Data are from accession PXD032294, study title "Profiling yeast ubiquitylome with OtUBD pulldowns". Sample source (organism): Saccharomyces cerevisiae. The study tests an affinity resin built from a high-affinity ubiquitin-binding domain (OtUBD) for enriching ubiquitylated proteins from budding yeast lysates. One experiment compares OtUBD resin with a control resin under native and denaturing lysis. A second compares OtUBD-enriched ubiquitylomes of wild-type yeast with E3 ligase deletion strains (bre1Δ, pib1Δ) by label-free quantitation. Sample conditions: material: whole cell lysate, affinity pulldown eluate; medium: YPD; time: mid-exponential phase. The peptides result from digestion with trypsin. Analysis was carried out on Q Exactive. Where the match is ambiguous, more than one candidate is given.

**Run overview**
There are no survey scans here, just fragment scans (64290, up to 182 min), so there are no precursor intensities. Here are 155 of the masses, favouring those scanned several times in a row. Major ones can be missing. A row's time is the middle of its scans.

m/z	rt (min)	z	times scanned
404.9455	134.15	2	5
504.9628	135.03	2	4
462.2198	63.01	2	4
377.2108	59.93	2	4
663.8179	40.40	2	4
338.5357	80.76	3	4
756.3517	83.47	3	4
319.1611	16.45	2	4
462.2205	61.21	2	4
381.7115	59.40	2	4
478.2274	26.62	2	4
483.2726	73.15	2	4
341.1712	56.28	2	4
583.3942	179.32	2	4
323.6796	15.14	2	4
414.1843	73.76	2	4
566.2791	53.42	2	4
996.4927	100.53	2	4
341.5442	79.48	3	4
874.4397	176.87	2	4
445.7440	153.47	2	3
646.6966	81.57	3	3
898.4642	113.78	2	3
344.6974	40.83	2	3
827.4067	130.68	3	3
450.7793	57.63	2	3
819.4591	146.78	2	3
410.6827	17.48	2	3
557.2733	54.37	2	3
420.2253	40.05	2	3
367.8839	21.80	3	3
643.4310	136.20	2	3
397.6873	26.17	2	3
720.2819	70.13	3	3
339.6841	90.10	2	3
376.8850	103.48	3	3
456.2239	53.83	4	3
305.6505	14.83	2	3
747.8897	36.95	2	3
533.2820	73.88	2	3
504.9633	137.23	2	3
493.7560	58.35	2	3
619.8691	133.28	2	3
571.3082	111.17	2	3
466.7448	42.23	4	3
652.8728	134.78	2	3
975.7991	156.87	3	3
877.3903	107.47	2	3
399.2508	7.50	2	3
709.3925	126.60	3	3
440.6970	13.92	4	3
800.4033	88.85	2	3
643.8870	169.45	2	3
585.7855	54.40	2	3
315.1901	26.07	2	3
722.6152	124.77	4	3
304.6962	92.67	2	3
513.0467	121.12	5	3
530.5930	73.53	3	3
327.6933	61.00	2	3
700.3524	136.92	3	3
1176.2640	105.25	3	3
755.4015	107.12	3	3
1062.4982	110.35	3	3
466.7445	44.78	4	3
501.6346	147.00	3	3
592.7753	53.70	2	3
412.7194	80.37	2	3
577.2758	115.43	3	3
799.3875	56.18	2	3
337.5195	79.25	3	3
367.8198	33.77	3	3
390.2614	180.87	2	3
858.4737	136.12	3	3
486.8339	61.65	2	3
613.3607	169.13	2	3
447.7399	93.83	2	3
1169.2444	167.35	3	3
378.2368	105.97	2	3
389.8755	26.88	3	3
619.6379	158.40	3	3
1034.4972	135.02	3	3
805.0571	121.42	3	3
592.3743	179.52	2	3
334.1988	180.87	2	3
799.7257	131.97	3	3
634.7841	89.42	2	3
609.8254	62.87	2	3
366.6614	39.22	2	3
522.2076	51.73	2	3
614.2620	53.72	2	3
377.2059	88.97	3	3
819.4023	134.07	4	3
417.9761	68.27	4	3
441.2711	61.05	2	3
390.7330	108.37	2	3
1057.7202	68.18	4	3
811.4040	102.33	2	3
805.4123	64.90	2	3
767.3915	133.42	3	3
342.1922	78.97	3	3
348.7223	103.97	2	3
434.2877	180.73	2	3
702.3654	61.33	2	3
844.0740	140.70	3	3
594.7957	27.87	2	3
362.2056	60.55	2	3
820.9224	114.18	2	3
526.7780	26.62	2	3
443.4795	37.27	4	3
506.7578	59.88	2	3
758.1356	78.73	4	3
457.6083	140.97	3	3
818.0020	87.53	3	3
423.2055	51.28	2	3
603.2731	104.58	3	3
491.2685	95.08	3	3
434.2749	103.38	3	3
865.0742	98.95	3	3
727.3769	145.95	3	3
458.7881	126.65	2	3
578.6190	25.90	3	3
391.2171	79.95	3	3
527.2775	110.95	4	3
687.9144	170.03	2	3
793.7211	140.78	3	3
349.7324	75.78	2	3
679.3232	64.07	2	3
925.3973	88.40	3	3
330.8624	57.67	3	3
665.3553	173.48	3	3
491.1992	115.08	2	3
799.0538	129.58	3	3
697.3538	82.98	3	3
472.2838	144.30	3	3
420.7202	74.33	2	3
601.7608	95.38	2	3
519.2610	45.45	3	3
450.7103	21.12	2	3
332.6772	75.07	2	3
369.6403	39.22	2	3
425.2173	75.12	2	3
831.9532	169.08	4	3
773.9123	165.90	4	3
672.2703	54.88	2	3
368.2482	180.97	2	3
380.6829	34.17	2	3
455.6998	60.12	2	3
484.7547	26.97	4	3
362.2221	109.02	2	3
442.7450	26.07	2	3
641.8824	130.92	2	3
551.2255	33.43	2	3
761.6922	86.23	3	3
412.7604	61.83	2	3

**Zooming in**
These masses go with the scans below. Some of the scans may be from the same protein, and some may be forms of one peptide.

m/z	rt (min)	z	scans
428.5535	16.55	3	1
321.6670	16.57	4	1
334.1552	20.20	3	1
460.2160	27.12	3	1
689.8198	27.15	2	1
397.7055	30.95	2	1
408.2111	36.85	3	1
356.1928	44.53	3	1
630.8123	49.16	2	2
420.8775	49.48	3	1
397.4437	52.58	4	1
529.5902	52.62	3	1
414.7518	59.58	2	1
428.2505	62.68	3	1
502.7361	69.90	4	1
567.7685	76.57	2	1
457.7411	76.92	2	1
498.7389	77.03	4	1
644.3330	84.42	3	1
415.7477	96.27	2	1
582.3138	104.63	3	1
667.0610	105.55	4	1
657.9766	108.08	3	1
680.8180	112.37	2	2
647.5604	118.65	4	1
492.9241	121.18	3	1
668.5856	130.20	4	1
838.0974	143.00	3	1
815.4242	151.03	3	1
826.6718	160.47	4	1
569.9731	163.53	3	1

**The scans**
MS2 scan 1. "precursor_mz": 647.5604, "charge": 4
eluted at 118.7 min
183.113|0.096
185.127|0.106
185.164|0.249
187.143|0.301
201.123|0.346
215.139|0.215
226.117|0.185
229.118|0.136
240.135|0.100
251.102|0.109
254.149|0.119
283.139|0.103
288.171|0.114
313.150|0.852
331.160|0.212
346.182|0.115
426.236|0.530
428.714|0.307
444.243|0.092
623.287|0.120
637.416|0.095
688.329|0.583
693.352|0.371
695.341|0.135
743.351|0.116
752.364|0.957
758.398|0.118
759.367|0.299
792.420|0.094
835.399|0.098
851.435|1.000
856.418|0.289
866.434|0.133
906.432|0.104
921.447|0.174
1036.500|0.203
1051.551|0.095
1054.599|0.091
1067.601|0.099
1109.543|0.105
Marked peaks: y5 = 688.329, a2 = 201.123, y7^2 = 428.714, y6 = 759.367, y7 = 856.418, b2 = 229.118, b9 = 906.432, int(NPA) = 283.139
Candidates, best first:
- LDPGHSALDWHSLTSNPANYYTK	uncertain
Protein: Increased recombination centers protein 21 (IRC21, Q04772), if the peptide is right

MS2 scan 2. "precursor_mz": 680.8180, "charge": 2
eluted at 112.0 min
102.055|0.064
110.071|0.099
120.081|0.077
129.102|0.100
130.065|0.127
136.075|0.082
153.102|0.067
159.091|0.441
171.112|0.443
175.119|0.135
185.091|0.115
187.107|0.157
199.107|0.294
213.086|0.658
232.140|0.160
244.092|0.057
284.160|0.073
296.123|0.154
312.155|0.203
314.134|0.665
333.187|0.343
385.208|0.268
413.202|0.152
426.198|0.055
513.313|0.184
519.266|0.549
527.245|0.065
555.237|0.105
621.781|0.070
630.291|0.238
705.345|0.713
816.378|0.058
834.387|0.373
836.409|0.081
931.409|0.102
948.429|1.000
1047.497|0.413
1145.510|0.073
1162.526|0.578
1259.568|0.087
Marked peaks: y7 = 948.429, y5 = 705.345, b3 = 314.134, int(PD) = 213.086, y9 = 1162.526, y4 = 519.266, a2 = 171.112, Imm-W = 159.091, y8 = 1047.497, y6 = 834.387, y3 = 333.187, b2 = 199.107, a4 = 385.208, y10^2 = 630.291, int(PDV) = 312.155, y2 = 232.140, b3-18 = 296.123, b4 = 413.202, y1 = 175.119, int(PD-28) = 185.091, int(PDVNE) = 555.237, y7-17 = 931.409, y10 = 1259.568, y10-17^2 = 621.781, b5 = 527.245, Imm-E = 102.055, y6-18 = 816.378, int(NE) = 244.092, int(PDVN) = 426.198
Candidates, best first:
- TPDVNEWWTGR	secure
Protein: Reduced viability upon starvation protein 167 (RVS167, P39743)

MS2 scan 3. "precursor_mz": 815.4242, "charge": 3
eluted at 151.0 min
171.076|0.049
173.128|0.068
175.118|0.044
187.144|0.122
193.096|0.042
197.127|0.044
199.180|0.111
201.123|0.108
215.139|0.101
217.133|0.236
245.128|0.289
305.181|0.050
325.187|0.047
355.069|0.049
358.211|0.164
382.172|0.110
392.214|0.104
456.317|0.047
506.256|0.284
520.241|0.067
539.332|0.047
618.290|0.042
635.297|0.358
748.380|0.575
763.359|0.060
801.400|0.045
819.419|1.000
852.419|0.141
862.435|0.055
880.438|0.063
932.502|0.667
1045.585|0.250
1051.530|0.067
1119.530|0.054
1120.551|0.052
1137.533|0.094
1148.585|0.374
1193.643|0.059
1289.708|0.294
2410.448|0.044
Marked peaks: y8 = 819.419, y9 = 932.502, y7 = 748.380, y6 = 635.297, y12 = 1289.708, int(PF) = 245.128, y5 = 506.256, y10 = 1045.585, int(PF-28) = 217.133, int(PFI) = 358.211, a2 = 187.144, y4 = 392.214, b2 = 215.139, b11-18 = 1137.533, y20^2 = 1051.530, b8 = 880.438, b7-18 = 763.359, b8-18 = 862.435, y3 = 305.181, b3-18 = 325.187, y8-18 = 801.400, b2-18 = 197.127
Candidates, best first:
- LTQSTSYVSTSPFIIAIENSGTK	secure
Protein: Arginine permease CAN1 (CAN1, P04817)

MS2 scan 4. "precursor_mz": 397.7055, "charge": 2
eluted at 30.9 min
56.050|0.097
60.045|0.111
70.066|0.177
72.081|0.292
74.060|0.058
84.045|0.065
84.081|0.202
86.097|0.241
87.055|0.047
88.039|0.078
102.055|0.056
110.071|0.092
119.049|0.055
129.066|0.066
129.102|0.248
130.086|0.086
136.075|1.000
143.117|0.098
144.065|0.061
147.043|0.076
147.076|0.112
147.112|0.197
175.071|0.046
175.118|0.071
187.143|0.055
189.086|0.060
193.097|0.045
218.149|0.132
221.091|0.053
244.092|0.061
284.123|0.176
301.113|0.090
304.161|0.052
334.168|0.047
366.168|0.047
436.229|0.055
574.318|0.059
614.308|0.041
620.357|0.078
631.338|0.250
Marked peaks: Imm-Y = 136.075, y6 = 631.338, y1-18 = 129.102, Imm-L/I = 86.097, Imm-K-17 = 84.081, y1 = 147.112, y2 = 218.149, int(GNE) = 301.113, y1-17 = 130.086, Imm-E-18 = 84.045, int(NE) = 244.092, y5 = 574.318, Imm-E = 102.055, b2 = 221.091, Imm-N = 87.055, a2 = 193.097, y6-17 = 614.308
Candidates, best first:
- YGNEIAK	secure
Protein: Nucleolar pre-ribosomal-associated protein 1 (URB1, P34241)

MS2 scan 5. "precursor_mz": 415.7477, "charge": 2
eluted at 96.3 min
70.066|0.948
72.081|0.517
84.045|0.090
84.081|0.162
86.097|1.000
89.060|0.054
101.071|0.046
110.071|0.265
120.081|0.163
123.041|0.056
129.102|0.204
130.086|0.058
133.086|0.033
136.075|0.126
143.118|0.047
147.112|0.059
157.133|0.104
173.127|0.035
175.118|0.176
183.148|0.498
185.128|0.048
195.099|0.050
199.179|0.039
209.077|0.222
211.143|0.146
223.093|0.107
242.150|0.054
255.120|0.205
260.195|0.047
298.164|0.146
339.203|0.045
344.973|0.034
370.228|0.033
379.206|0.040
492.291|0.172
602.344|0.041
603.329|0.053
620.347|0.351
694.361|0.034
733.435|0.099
Marked peaks: Imm-L/I = 86.097, Imm-P = 70.066, a2 = 183.148, y5 = 620.347, y1 = 175.118, y4 = 492.291, Imm-F = 120.081, b2 = 211.143, y6 = 733.435, Imm-Q-17 = 84.045, int(LQ) = 242.150, y5-17 = 603.329, Imm-Q = 101.071, b3 = 339.203, y3 = 379.206
Candidates, best first:
- PLQLFGR	secure
Protein: Vacuolar membrane protein YOR292C (YOR292C, Q08743)

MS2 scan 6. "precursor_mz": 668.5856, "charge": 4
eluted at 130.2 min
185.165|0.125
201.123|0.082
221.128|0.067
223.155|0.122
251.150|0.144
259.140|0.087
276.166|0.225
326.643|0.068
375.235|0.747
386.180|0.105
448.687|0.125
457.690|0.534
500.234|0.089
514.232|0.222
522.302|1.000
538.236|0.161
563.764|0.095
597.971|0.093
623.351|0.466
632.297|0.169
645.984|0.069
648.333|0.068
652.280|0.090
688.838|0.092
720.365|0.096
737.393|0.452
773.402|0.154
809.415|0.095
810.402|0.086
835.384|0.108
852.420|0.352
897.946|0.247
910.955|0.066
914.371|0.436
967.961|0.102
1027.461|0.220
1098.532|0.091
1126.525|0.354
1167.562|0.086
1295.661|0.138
Marked peaks: y4 = 522.302, y3 = 375.235, b8^2 = 457.690, y5 = 623.351, y6 = 737.393, b8 = 914.371, b10 = 1126.525, y7 = 852.420, y2 = 276.166, b9^2 = 514.232, b9 = 1027.461, b11^2 = 632.297, b4 = 538.236, y13^2 = 773.402, int(HI) = 251.150, y11 = 1295.661, b8-18^2 = 448.687, int(HI-28) = 223.155, b17^2 = 967.961, y6-17 = 720.365, b10^2 = 563.764, b12^2 = 688.838, a10 = 1098.532, b6 = 652.280, y2-17 = 259.140, y10 = 1167.562, b14^2 = 810.402, int(SL) = 201.123, y11^2 = 648.333, b6^2 = 326.643
Candidates, best first:
- ERHDGGFDLVHIKDSLDNTFVTR	secure
Protein: Small ribosomal subunit protein eS4B (RPS4B, P0CX36)

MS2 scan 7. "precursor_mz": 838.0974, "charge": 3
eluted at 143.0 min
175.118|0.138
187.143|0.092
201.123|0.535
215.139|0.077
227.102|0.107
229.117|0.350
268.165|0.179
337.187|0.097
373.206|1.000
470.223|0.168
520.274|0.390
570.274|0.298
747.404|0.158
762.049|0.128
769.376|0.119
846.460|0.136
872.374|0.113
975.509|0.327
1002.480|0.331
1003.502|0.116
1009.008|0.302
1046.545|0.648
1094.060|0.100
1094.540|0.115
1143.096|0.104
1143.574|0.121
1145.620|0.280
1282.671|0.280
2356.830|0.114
Marked peaks: y3 = 373.206, y9 = 1046.545, a2 = 201.123, y4 = 520.274, b2 = 229.117, y8 = 975.509, y18^2 = 1009.008, y10 = 1145.620, y11 = 1282.671, int(PGI) = 268.165, int(PGISD) = 470.223, y6 = 747.404, y7 = 846.460, y21^3 = 762.049, b15^2 = 769.376, int(EP) = 227.102, y20^2 = 1094.060
Candidates, best first:
- VEPGISDQSFGIHVAEVVQFPEK	secure
Protein: DNA mismatch repair protein MSH2 (MSH2, P25847)

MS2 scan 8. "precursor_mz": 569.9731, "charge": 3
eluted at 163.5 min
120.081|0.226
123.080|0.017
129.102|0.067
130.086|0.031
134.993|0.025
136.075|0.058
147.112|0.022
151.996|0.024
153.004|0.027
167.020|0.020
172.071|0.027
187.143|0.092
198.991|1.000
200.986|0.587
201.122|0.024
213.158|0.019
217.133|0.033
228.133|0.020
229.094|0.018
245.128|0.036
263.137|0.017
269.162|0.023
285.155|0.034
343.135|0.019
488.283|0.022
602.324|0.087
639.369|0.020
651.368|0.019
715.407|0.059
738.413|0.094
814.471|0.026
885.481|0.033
Marked peaks: Imm-F = 120.081, y5 = 602.324, y1-18 = 129.102, y6 = 715.407, b3 = 285.155, y1-17 = 130.086, b2 = 172.071, y7 = 814.471, y1 = 147.112, y4 = 488.283
Candidates, best first:
- NGIVSFFEVLNNNIK	secure
Protein: Nucleolar pre-ribosomal-associated protein 1 (URB1, P34241)

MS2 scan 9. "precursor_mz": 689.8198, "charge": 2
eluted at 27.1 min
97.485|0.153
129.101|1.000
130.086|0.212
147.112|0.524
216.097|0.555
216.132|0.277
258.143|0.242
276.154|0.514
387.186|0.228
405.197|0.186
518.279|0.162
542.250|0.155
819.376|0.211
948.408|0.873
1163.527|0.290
Marked peaks: y1-18 = 129.101, y8 = 948.408, b2 = 216.097, y1 = 147.112, y2 = 276.154, y10 = 1163.527, int(SK) = 216.132, y2-18 = 258.143, y3-18 = 387.186, y1-17 = 130.086, y7 = 819.376, y3 = 405.197, y4 = 518.279, b5-18 = 542.250
Candidates, best first:
- TNSKEDADIEEK	secure
Protein: Arginine permease CAN1 (CAN1, P04817)

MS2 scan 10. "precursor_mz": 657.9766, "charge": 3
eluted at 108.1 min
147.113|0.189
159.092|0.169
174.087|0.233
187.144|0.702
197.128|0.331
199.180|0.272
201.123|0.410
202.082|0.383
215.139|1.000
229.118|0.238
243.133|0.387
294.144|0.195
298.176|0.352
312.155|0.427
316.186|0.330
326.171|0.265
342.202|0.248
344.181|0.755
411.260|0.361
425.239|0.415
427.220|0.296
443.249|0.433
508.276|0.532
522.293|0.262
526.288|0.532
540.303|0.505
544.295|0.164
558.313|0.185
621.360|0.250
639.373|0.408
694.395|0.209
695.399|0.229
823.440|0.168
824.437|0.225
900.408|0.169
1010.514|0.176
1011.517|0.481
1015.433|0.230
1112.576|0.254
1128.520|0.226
Marked peaks: b2 = 202.082, a2 = 174.087, y9 = 1015.433, y10 = 1128.520, y1 = 147.113, y8 = 900.408
Candidates, best first:
- NSDSLVEVIDGSHDEDLK	probable
Protein: Putative 6-phosphofructo-2-kinase/fructose-2,6-bisphosphatase YLR345W (YLR345W, Q06137)

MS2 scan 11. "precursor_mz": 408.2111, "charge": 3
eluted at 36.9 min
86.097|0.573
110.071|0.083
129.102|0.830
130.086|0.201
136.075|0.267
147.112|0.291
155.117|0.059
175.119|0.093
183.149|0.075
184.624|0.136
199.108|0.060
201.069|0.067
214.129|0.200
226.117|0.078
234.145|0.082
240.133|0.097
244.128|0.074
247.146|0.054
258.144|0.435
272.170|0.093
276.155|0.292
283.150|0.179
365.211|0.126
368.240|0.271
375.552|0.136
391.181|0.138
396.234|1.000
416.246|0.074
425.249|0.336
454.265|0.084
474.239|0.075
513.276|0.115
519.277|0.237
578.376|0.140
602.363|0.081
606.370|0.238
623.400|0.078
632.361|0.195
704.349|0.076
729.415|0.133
Marked peaks: b4-98 = 396.234, y1-18 = 129.102, Imm-L/I = 86.097, y2-18 = 258.144, b8-98^2 = 425.249, y2 = 276.155, y1 = 147.112, b6-98 = 606.370, y4 = 519.277, y1-17 = 130.086, b2 = 214.129, y5 = 632.361, b3-98 = 283.150, y3 = 391.181, precursor-98^3 = 375.552, y6 = 729.415, y6^2 = 365.211, int(PLKD) = 454.265, b6 = 704.349, b8^2 = 474.239, int(KD) = 244.128, b5-98^2 = 247.146
Candidates, best first:
- RGS(ph)IPLKDEK	secure
Protein: Arginine permease CAN1 (CAN1, P04817)

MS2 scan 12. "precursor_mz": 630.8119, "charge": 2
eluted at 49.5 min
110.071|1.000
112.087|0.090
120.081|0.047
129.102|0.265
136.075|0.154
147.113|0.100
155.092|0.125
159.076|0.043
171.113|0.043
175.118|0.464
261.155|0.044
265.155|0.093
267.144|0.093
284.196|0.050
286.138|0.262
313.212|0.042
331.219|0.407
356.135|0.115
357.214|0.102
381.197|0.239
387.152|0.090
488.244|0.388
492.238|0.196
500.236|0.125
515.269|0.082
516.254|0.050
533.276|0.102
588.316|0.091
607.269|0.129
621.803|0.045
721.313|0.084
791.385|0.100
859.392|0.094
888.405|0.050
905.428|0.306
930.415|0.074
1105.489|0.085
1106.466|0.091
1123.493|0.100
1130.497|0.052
Marked peaks: y1 = 175.118, y2 = 331.219, y8^2 = 488.244, b3 = 286.138, y6^2 = 381.197, b5 = 500.236, y4 = 533.276, y7-17 = 859.392, Imm-R-17 = 112.087, int(GDVD) = 387.152, y4-18 = 515.269, y10-17 = 1130.497, y4-17 = 516.254, precursor-18^2 = 621.803, b2 = 171.113
Candidates, best first:
- IGDVDIDSDRR	secure
Protein: Arginine permease CAN1 (CAN1, P04817)

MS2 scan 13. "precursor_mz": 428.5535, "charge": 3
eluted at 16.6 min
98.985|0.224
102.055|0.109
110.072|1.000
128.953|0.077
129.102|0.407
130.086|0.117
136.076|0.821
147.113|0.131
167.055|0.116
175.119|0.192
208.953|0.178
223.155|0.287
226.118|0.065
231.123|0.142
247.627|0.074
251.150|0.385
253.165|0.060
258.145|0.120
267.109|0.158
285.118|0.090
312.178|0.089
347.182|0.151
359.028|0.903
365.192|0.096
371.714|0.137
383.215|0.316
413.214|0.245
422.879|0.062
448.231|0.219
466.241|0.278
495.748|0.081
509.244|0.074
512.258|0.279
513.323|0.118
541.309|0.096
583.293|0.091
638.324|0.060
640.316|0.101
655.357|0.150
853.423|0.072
Marked peaks: Imm-H = 110.072, Imm-Y = 136.076, y1-18 = 129.102, b2 = 251.150, a2 = 223.155, b4 = 466.241, y3 = 413.214, b4-18 = 448.231, int(HE) = 267.109, b3-18 = 347.182, y5 = 655.357, y1 = 147.113, y2-18 = 258.145, y1-17 = 130.086, Imm-E = 102.055, b3 = 365.192, y4 = 541.309, b8-18^2 = 495.748, int(NKHE) = 509.244, b7-18 = 853.423, precursor-17^3 = 422.879, y5-17 = 638.324
Candidates, best first:
- HLNTYNKHEK	secure
Protein: Reduced viability upon starvation protein 167 (RVS167, P39743)

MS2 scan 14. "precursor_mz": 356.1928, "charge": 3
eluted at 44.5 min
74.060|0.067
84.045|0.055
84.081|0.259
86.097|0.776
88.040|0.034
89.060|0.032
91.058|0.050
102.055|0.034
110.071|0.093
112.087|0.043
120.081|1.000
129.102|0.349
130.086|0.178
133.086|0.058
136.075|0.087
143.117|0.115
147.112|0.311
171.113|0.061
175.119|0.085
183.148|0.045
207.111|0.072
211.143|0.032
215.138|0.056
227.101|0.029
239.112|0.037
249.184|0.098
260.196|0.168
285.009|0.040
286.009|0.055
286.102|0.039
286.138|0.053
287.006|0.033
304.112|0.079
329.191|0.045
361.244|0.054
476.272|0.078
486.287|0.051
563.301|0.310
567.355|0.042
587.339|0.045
Marked peaks: Imm-L/I = 86.097, y1-18 = 129.102, y1 = 147.112, Imm-K-17 = 84.081, y1-17 = 130.086, y2 = 260.196, y1^2 = 74.060, Imm-E-18 = 84.045, Imm-E = 102.055
Candidates, best first:
- SSMKMELLK	probable
Protein: Structural maintenance of chromosomes protein 2 (SMC2, P38989)

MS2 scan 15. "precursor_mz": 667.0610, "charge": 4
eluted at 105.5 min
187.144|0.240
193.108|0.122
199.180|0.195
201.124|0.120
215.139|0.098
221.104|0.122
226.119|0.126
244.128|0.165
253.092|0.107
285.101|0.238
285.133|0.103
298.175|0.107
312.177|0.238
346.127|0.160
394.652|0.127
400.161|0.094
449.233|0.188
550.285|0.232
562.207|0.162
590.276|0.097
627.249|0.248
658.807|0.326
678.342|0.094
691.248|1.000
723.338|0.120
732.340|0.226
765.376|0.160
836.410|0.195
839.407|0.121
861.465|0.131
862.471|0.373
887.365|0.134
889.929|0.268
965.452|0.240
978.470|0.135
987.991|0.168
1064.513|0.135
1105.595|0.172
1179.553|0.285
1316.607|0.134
Marked peaks: b5 = 691.248, y11^2 = 658.807, y10 = 1179.553, y15^2 = 889.929, b5-64 = 627.249, int(TL-28) = 187.144, y8 = 965.452, b2 = 285.101, y2 = 312.177, y4 = 550.285, y12^2 = 732.340, y7 = 836.410, y3 = 449.233, y17^2 = 987.991, b4 = 562.207, b5^2 = 346.127, y6 = 765.376, y9 = 1064.513, y11 = 1316.607, b7 = 887.365, b6^2 = 394.652, b2-64 = 221.104, y14^2 = 839.407, int(VT) = 201.124, y12-18^2 = 723.338, int(HD) = 253.092, int(PVT) = 298.175, int(FH) = 285.133, int(TL) = 215.139, y10^2 = 590.276, y5 = 678.342, int(FHD) = 400.161
Candidates, best first:
- HM(ox)YNEPVTTLFHDVEASQTHHR	secure
Protein: Arginine permease CAN1 (CAN1, P04817)

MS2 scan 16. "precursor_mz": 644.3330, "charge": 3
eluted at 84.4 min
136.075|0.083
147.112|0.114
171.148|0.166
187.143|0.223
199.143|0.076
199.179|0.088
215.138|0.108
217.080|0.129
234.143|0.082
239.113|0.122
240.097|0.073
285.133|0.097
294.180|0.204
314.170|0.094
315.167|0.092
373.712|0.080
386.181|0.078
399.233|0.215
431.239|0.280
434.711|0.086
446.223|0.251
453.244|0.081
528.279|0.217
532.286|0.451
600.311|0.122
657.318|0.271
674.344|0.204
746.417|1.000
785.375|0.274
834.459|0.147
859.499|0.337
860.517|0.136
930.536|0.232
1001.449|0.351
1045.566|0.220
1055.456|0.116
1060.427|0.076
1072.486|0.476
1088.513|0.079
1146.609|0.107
Marked peaks: y6 = 746.417, b10 = 1072.486, y4 = 532.286, b9 = 1001.449, y7 = 859.499, y3 = 431.239, b7 = 785.375, b6 = 657.318, y8 = 930.536, int(LT-28) = 187.143, y9 = 1045.566, b5 = 528.279, b4 = 399.233, y2 = 294.180, int(TD) = 217.080, int(TH) = 239.113, b10-17 = 1055.456, y1 = 147.112, int(LT) = 215.138, y10 = 1146.609, int(HF) = 285.133, b8-18^2 = 434.711, int(TITH) = 453.244, y6^2 = 373.712, int(THF) = 386.181
Candidates, best first:
- KGNVEEQTDALTITHFK	secure
Protein: Reduced viability upon starvation protein 167 (RVS167, P39743)

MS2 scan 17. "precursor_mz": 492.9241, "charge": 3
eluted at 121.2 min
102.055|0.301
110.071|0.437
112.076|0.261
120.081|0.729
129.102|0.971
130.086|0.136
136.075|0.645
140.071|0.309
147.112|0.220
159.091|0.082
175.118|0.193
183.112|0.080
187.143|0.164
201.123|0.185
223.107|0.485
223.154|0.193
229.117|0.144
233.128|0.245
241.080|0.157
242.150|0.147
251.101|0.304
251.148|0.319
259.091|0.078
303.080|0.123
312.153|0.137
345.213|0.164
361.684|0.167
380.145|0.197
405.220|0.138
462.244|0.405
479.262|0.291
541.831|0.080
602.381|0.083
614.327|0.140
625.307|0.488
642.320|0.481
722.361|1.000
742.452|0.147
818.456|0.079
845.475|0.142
Marked peaks: y5 = 722.361, Imm-Y = 136.075, y4 = 625.307, b5 = 642.320, Imm-H = 110.071, y3 = 462.244, b2 = 251.148, Imm-E = 102.055, b4 = 479.262, a2 = 223.154, y1 = 175.118, int(VE-28) = 201.123, y5^2 = 361.684, int(VE) = 229.117, a5 = 614.327, Imm-W = 159.091
Candidates, best first:
- HLVEYLPYWTR	secure
Protein: Uncharacterized protein ANR2 (ANR2, P36090)

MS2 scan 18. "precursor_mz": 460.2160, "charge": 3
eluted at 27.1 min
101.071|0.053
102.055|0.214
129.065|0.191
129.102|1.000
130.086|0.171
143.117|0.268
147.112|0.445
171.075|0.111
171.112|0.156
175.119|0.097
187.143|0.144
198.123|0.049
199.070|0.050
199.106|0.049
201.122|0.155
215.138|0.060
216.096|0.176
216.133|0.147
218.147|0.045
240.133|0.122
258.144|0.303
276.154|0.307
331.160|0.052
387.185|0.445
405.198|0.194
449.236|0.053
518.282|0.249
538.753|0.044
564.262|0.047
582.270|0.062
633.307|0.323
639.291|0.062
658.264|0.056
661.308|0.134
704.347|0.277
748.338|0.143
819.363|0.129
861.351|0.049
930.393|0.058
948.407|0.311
The same neutral mass as scan 9, at another charge and at about the same time. Recurring here: that scan's b2, y1, y2, y3, y4, y7 and y8.
Marked peaks: y1-18 = 129.102, y3-18 = 387.185, y1 = 147.112, y5 = 633.307, y8 = 948.407, y2 = 276.154, y2-18 = 258.144, y6 = 704.347, y4 = 518.282, Imm-E = 102.055, y3 = 405.198, b2 = 216.096, y1-17 = 130.086, int(SK) = 216.133, y7 = 819.363, y11^2 = 639.291, y10^2 = 582.270, y8-18 = 930.393, b6-17 = 658.264, b2-17 = 199.070, b8 = 861.351, int(SK-18) = 198.123, y9^2 = 538.753
Candidates, best first:
- TNSKEDADIEEK	secure
Protein: Arginine permease CAN1 (CAN1, P04817)

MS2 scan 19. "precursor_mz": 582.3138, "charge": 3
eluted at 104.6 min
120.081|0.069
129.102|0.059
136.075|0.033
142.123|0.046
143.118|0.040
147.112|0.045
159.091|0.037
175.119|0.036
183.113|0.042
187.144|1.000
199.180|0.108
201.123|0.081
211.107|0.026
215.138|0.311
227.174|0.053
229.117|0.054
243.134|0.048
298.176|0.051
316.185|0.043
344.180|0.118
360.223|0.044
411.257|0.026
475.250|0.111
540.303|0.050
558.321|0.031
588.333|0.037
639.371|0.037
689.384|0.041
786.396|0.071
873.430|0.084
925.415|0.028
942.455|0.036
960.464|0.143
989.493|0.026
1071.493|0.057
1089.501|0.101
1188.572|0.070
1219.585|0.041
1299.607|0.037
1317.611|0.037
Marked peaks: a2 = 199.180, b2 = 227.174, y11 = 1219.585, Imm-W = 159.091, y1 = 175.119, y9 = 989.493
Candidates, best first:
- LILWTEGDSDNVVKR	probable
Protein: Nucleolar pre-ribosomal-associated protein 1 (URB1, P34241)

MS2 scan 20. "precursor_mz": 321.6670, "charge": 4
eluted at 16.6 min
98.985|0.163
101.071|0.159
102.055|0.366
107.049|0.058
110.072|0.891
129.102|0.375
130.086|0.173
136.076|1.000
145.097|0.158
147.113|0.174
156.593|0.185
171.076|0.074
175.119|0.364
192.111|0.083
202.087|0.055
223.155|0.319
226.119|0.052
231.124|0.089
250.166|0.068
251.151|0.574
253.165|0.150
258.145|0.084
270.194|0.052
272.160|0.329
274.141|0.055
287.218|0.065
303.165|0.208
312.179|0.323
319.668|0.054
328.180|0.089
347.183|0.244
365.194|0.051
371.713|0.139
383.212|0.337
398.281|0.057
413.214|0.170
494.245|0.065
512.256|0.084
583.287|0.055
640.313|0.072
Same neutral mass as scan 13, at another charge and at about the same time. Recurring here: scan 13's b2, b3, y1 and y3.
Marked peaks: Imm-Y = 136.076, Imm-H = 110.072, b2 = 251.151, y1-18 = 129.102, Imm-E = 102.055, a2 = 223.155, b3-18 = 347.183, y1 = 147.113, y1-17 = 130.086, y3 = 413.214, y5^2 = 328.180, y2-18 = 258.145, y5-17^2 = 319.668, b3 = 365.194
Candidates, best first:
- HLNTYNKHEK	secure
Protein: Reduced viability upon starvation protein 167 (RVS167, P39743)

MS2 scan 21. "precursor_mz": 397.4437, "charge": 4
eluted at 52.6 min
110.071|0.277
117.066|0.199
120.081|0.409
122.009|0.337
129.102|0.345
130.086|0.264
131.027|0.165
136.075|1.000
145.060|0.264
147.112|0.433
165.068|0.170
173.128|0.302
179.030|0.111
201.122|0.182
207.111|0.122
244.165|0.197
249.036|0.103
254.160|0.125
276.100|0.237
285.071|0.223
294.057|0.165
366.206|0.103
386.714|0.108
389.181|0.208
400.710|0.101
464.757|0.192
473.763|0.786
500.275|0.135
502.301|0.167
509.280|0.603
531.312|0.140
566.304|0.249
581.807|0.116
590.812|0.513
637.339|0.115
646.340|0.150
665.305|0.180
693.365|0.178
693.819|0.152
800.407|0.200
Marked peaks: Imm-Y = 136.075, y9^2 = 473.763, y5 = 509.280, y11^2 = 590.812, y1 = 147.112, y1-18 = 129.102, a2 = 173.128, Imm-H = 110.071, y1-17 = 130.086, int(SG) = 145.060, int(PRPSAG) = 566.304, int(SG-28) = 117.066, y9-18^2 = 464.757, b2 = 201.122, y12^2 = 665.305, y7 = 693.365, int(SGC(mmts)) = 294.057, y13^2 = 693.819, y10-18^2 = 500.275, int(PR) = 254.160, y11-18^2 = 581.807
Candidates, best first:
- LSGC(mmts)YAPRPSAGPHK	secure
Protein: Small ribosomal subunit protein eS4B (RPS4B, P0CX36)

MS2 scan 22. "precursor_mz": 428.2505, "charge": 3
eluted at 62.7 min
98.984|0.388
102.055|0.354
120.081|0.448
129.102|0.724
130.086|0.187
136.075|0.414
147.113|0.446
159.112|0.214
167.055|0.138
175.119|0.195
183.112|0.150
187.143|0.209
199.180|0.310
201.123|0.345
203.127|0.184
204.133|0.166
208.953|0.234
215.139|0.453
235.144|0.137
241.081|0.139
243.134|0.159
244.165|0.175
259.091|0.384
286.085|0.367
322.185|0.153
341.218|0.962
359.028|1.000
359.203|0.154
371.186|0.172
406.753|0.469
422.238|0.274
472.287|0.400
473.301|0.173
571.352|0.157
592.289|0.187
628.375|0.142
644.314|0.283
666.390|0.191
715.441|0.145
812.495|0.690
Marked peaks: y1-18 = 129.102, y7 = 812.495, y7^2 = 406.753, a2 = 215.139, y1 = 147.113, Imm-E = 102.055, int(PNKLNV) = 666.390, y1-17 = 130.086, y4 = 473.301, b2 = 243.134, y6 = 715.441
Candidates, best first:
- LEEVPNKLNVK	secure
Protein: Nucleolar pre-ribosomal-associated protein 1 (URB1, P34241)

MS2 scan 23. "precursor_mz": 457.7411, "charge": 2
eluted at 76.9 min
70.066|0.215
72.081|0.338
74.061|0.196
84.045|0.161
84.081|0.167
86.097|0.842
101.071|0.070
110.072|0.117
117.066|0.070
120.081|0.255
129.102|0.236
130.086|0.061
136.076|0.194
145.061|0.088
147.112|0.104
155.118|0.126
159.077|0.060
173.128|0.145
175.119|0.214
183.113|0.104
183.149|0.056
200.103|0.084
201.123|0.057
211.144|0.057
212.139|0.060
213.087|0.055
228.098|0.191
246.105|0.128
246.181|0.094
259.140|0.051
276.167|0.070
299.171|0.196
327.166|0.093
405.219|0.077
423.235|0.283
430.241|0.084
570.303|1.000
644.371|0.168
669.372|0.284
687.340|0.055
Marked peaks: y4 = 570.303, Imm-V = 72.081, y5 = 669.372, y3 = 423.235, Imm-F = 120.081, y1 = 175.119, Imm-T = 74.061, b3-18 = 228.098, int(TV-28) = 173.128, b3 = 246.105, int(TV-18) = 183.113, b4-18 = 327.166, b2 = 145.061, a2 = 117.066, y2 = 276.167, int(GT) = 159.077, int(TV) = 201.123, y2-17 = 259.140
Candidates, best first:
- SGTVFFTR	secure
Protein: Protein EAR1 (EAR1, Q03212)

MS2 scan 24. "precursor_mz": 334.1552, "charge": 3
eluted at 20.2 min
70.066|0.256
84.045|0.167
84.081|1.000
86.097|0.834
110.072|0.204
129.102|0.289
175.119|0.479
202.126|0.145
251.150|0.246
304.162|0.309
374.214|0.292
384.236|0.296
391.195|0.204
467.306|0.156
Marked peaks: Imm-L/I = 86.097, y1 = 175.119, y2 = 304.162, Imm-P = 70.066, b2 = 251.150, y3 = 391.195, Imm-H = 110.072, Imm-E-18 = 84.045
Candidates, best first:
- LHPM(ox)DSER	secure
Protein: DNA mismatch repair protein MSH2 (MSH2, P25847)

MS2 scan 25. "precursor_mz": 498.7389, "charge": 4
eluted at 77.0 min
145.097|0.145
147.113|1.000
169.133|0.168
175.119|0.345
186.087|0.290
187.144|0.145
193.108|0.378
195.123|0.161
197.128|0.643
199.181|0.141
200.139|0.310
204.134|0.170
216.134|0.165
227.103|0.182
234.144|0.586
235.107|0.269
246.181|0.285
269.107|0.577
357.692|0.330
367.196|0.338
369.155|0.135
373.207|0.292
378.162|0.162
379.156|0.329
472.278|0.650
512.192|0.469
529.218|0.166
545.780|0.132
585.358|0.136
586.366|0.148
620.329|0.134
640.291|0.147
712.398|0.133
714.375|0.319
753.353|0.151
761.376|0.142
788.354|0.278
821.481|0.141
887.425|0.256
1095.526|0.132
Marked peaks: y1 = 147.113, y2 = 234.144, b2 = 269.107, b4 = 512.192, y6^2 = 357.692, b3-18 = 379.156, y6 = 714.375, y2-18 = 216.134, b6^2 = 378.162, b5 = 640.291, b6-18^2 = 369.155, y10^2 = 545.780
Candidates, best first:
- HMQDKDFSAFAHETISK	secure
Protein: Nucleolar pre-ribosomal-associated protein 1 (URB1, P34241)

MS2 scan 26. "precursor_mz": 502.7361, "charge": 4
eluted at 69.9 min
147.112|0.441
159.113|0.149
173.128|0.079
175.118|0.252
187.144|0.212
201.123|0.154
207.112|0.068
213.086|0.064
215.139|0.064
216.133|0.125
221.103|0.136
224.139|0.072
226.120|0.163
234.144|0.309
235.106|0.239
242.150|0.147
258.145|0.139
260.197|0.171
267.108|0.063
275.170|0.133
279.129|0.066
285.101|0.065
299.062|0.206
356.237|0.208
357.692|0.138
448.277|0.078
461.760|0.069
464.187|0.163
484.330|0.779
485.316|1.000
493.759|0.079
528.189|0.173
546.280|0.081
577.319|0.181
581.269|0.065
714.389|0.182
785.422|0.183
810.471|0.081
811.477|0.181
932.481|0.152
Relative to scan 25, this peptide measures about 15.99 Da heavier. The peaks in common include that scan's y1, y2 and y6^2. Shifted by that mass: that scan's b2 to 285.101, b4 to 528.189.
Marked peaks: y1 = 147.112, y2 = 234.144, y7 = 785.422, y5 = 577.319, b4 = 528.189, b4-64 = 464.187, y8 = 932.481, y6^2 = 357.692, b2-64 = 221.103, y2-18 = 216.133, y4 = 448.277, b2 = 285.101
Candidates, best first:
- HM(ox)QDKDFSAFAHETISK	secure
Protein: Nucleolar pre-ribosomal-associated protein 1 (URB1, P34241)

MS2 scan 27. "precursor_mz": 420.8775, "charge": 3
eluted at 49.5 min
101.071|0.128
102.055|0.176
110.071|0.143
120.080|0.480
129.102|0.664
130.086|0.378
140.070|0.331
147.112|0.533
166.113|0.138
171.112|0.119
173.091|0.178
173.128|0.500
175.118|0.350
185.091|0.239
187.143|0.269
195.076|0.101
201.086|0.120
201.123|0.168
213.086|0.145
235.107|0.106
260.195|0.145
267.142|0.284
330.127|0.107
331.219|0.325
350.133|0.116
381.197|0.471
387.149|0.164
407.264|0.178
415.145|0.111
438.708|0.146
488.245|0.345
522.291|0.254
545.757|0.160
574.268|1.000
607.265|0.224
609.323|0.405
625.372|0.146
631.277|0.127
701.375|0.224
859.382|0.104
The same neutral mass as scan 12, at another charge and at about the same time. Shared peaks include scan 12's b2, y1, y2, y6^2 and y8^2.
Marked peaks: y10^2 = 574.268, y6^2 = 381.197, y1 = 175.118, y8^2 = 488.245, y2 = 331.219, y4^2 = 267.142, int(GDVD) = 387.149, y9^2 = 545.757, y7^2 = 438.708, y2^2 = 166.113, y5-17 = 631.277, b2 = 171.112, int(DVD) = 330.127, y7-17 = 859.382
Candidates, best first:
- IGDVDIDSDRR	secure
Protein: Arginine permease CAN1 (CAN1, P04817)

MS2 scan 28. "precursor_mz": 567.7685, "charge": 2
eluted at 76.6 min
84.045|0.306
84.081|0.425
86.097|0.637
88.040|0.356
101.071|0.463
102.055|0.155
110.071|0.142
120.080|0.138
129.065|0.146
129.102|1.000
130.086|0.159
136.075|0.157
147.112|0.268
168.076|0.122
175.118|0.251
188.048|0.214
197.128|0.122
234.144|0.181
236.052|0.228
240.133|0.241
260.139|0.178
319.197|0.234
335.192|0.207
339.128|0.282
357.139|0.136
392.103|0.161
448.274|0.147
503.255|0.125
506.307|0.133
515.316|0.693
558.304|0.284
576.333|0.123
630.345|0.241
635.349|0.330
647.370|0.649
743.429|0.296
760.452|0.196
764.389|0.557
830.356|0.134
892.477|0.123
Marked peaks: y1-18 = 129.102, y5 = 515.316, Imm-L/I = 86.097, Imm-Q = 101.071, Imm-K-17 = 84.081, Imm-D = 88.040, Imm-Q-17 = 84.045, y7 = 743.429, y1 = 147.112, y6 = 630.345, y3 = 319.197, a2 = 236.052, b3 = 392.103, y1-17 = 130.086
Candidates, best first:
- NC(mmts)QLDPVTAK	secure
Protein: DNA mismatch repair protein MSH2 (MSH2, P25847)

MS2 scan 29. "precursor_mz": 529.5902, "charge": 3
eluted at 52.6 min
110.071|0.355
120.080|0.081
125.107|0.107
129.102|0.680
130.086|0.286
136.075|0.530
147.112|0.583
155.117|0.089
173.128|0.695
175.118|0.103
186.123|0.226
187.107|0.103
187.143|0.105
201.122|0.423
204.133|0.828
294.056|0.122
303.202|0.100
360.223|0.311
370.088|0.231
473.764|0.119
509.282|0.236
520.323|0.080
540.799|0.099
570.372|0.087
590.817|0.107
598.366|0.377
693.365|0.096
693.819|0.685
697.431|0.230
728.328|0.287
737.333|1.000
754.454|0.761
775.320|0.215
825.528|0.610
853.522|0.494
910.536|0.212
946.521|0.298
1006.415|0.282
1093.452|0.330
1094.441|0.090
Same neutral mass as scan 21, at another charge and at about the same time. The peaks in common include that scan's b2, y1, y5, y7, y9^2, y11^2 and y13^2.
Marked peaks: y14^2 = 737.333, a2 = 173.128, y13^2 = 693.819, y1-18 = 129.102, y1 = 147.112, Imm-Y = 136.075, b2 = 201.122, Imm-H = 110.071, y9 = 946.521, y14-18^2 = 728.328, y1-17 = 130.086, y5 = 509.282, int(GC(mmts)Y) = 370.088, int(SGC(mmts)) = 294.056, y9^2 = 473.764, y11^2 = 590.817, y7 = 693.365
Candidates, best first:
- LSGC(mmts)YAPRPSAGPHK	secure
Protein: Small ribosomal subunit protein eS4B (RPS4B, P0CX36)

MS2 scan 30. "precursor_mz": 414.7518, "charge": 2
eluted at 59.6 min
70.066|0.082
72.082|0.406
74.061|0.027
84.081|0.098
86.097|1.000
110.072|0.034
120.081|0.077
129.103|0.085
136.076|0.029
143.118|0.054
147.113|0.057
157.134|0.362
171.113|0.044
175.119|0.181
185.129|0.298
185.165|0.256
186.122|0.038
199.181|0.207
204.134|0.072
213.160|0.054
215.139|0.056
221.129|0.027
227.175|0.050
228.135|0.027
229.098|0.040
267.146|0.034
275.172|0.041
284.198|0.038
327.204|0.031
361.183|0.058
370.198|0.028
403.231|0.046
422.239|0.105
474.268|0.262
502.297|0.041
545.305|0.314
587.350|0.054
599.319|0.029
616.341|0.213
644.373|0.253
Marked peaks: Imm-L/I = 86.097, Imm-V = 72.082, a2 = 185.165, y5 = 616.341, y1 = 175.119, b2 = 213.160, y3 = 403.231, y4 = 502.297, b3 = 327.204, y5-17 = 599.319, int(IN) = 228.135
Candidates, best first:
- VINVIDR	probable
Protein: DNA mismatch repair protein MSH2 (MSH2, P25847)

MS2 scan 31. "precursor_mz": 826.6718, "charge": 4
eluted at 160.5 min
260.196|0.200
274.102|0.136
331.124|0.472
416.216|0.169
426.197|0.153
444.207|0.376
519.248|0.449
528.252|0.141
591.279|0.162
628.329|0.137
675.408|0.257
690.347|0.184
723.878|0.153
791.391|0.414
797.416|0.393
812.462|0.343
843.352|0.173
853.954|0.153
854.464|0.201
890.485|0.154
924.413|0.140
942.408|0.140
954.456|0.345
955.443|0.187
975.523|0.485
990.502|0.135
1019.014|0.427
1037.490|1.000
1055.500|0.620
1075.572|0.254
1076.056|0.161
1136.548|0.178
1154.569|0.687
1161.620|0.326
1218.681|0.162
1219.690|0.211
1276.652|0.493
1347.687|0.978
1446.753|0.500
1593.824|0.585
Marked peaks: b9-18 = 1037.490, y12 = 1347.687, b10 = 1154.569, b9 = 1055.500, y14 = 1593.824, y13 = 1446.753, y11 = 1276.652, y8 = 975.523, int(GSDA) = 331.124, b9-18^2 = 519.248, y19^2 = 1019.014, b7 = 791.391, y14^2 = 797.416, b8 = 954.456, y7 = 812.462, y10 = 1161.620, y6 = 675.408, y2 = 260.196, b10-18 = 1136.548, int(TQSV) = 416.216, y13^2 = 723.878, y15^2 = 853.954, b9^2 = 528.252, b6 = 628.329, int(SDA) = 274.102, y18^2 = 990.502
Candidates, best first:
- LVDKGDYYTVIGSDAIFVADSVYHTQSVLK	secure
Protein: DNA mismatch repair protein MSH2 (MSH2, P25847)

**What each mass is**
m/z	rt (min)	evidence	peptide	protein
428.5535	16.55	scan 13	HLNTYNKHEK	RVS167
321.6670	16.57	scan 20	HLNTYNKHEK	RVS167
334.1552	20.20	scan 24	LHPM(ox)DSER	MSH2
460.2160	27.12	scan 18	TNSKEDADIEEK	CAN1
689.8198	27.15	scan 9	TNSKEDADIEEK	CAN1
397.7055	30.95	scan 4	YGNEIAK	URB1
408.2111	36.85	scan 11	RGS(ph)IPLKDEK	CAN1
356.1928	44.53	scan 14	SSMKMELLK	SMC2
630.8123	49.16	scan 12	IGDVDIDSDRR	CAN1
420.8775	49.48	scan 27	IGDVDIDSDRR	CAN1
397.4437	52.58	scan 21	LSGC(mmts)YAPRPSAGPHK	RPS4B
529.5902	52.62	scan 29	LSGC(mmts)YAPRPSAGPHK	RPS4B
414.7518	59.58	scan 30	VINVIDR	MSH2
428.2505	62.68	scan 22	LEEVPNKLNVK	URB1
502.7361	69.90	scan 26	HM(ox)QDKDFSAFAHETISK	URB1
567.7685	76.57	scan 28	NC(mmts)QLDPVTAK	MSH2
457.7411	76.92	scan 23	SGTVFFTR	EAR1
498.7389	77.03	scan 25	HMQDKDFSAFAHETISK	URB1
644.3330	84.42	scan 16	KGNVEEQTDALTITHFK	RVS167
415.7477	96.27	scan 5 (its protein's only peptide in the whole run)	PLQLFGR	YOR292C (rests on one peptide)
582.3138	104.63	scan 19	LILWTEGDSDNVVKR	URB1
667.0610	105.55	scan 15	HM(ox)YNEPVTTLFHDVEASQTHHR	CAN1
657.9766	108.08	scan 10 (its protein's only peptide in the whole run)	NSDSLVEVIDGSHDEDLK	YLR345W (rests on one peptide)
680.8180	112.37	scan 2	TPDVNEWWTGR	RVS167
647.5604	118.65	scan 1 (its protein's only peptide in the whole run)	LDPGHSALDWHSLTSNPANYYTK (uncertain)	IRC21, if the peptide is right (rests on one peptide)
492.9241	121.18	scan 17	HLVEYLPYWTR	ANR2
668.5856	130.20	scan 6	ERHDGGFDLVHIKDSLDNTFVTR	RPS4B
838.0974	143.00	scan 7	VEPGISDQSFGIHVAEVVQFPEK	MSH2
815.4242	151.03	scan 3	LTQSTSYVSTSPFIIAIENSGTK	CAN1
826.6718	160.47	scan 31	LVDKGDYYTVIGSDAIFVADSVYHTQSVLK	MSH2
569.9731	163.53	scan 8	NGIVSFFEVLNNNIK	URB1

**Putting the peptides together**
- Scans 2, 13, 16 and 20: 3 peptides of Reduced viability upon starvation protein 167 (RVS167, P39743). These scans cover residues 159-168, 260-276 and 454-464 of its 482 residues.
- Scans 3, 9, 11, 12, 15, 18 and 27: 5 peptides of Arginine permease CAN1 (CAN1, P04817). These scans cover residues 2-45, 350-372 and 556-566 of its 590 residues.
- Scans 4, 8, 19, 22, 25 and 26: 5 peptides of Nucleolar pre-ribosomal-associated protein 1 (URB1, P34241). These scans cover residues 1067-1090, 1192-1202, 1680-1694 and 1747-1761 of its 1764 residues.
- Scans 6, 21 and 29: 2 peptides of Small ribosomal subunit protein eS4B (RPS4B, P0CX36). These scans cover residues 23-37 and 199-221 of its 261 residues.
- Scans 7, 24, 28, 30 and 31: 5 peptides of DNA mismatch repair protein MSH2 (MSH2, P25847). These scans cover residues 36-75, 213-219, 642-649 and 845-867 of its 964 residues.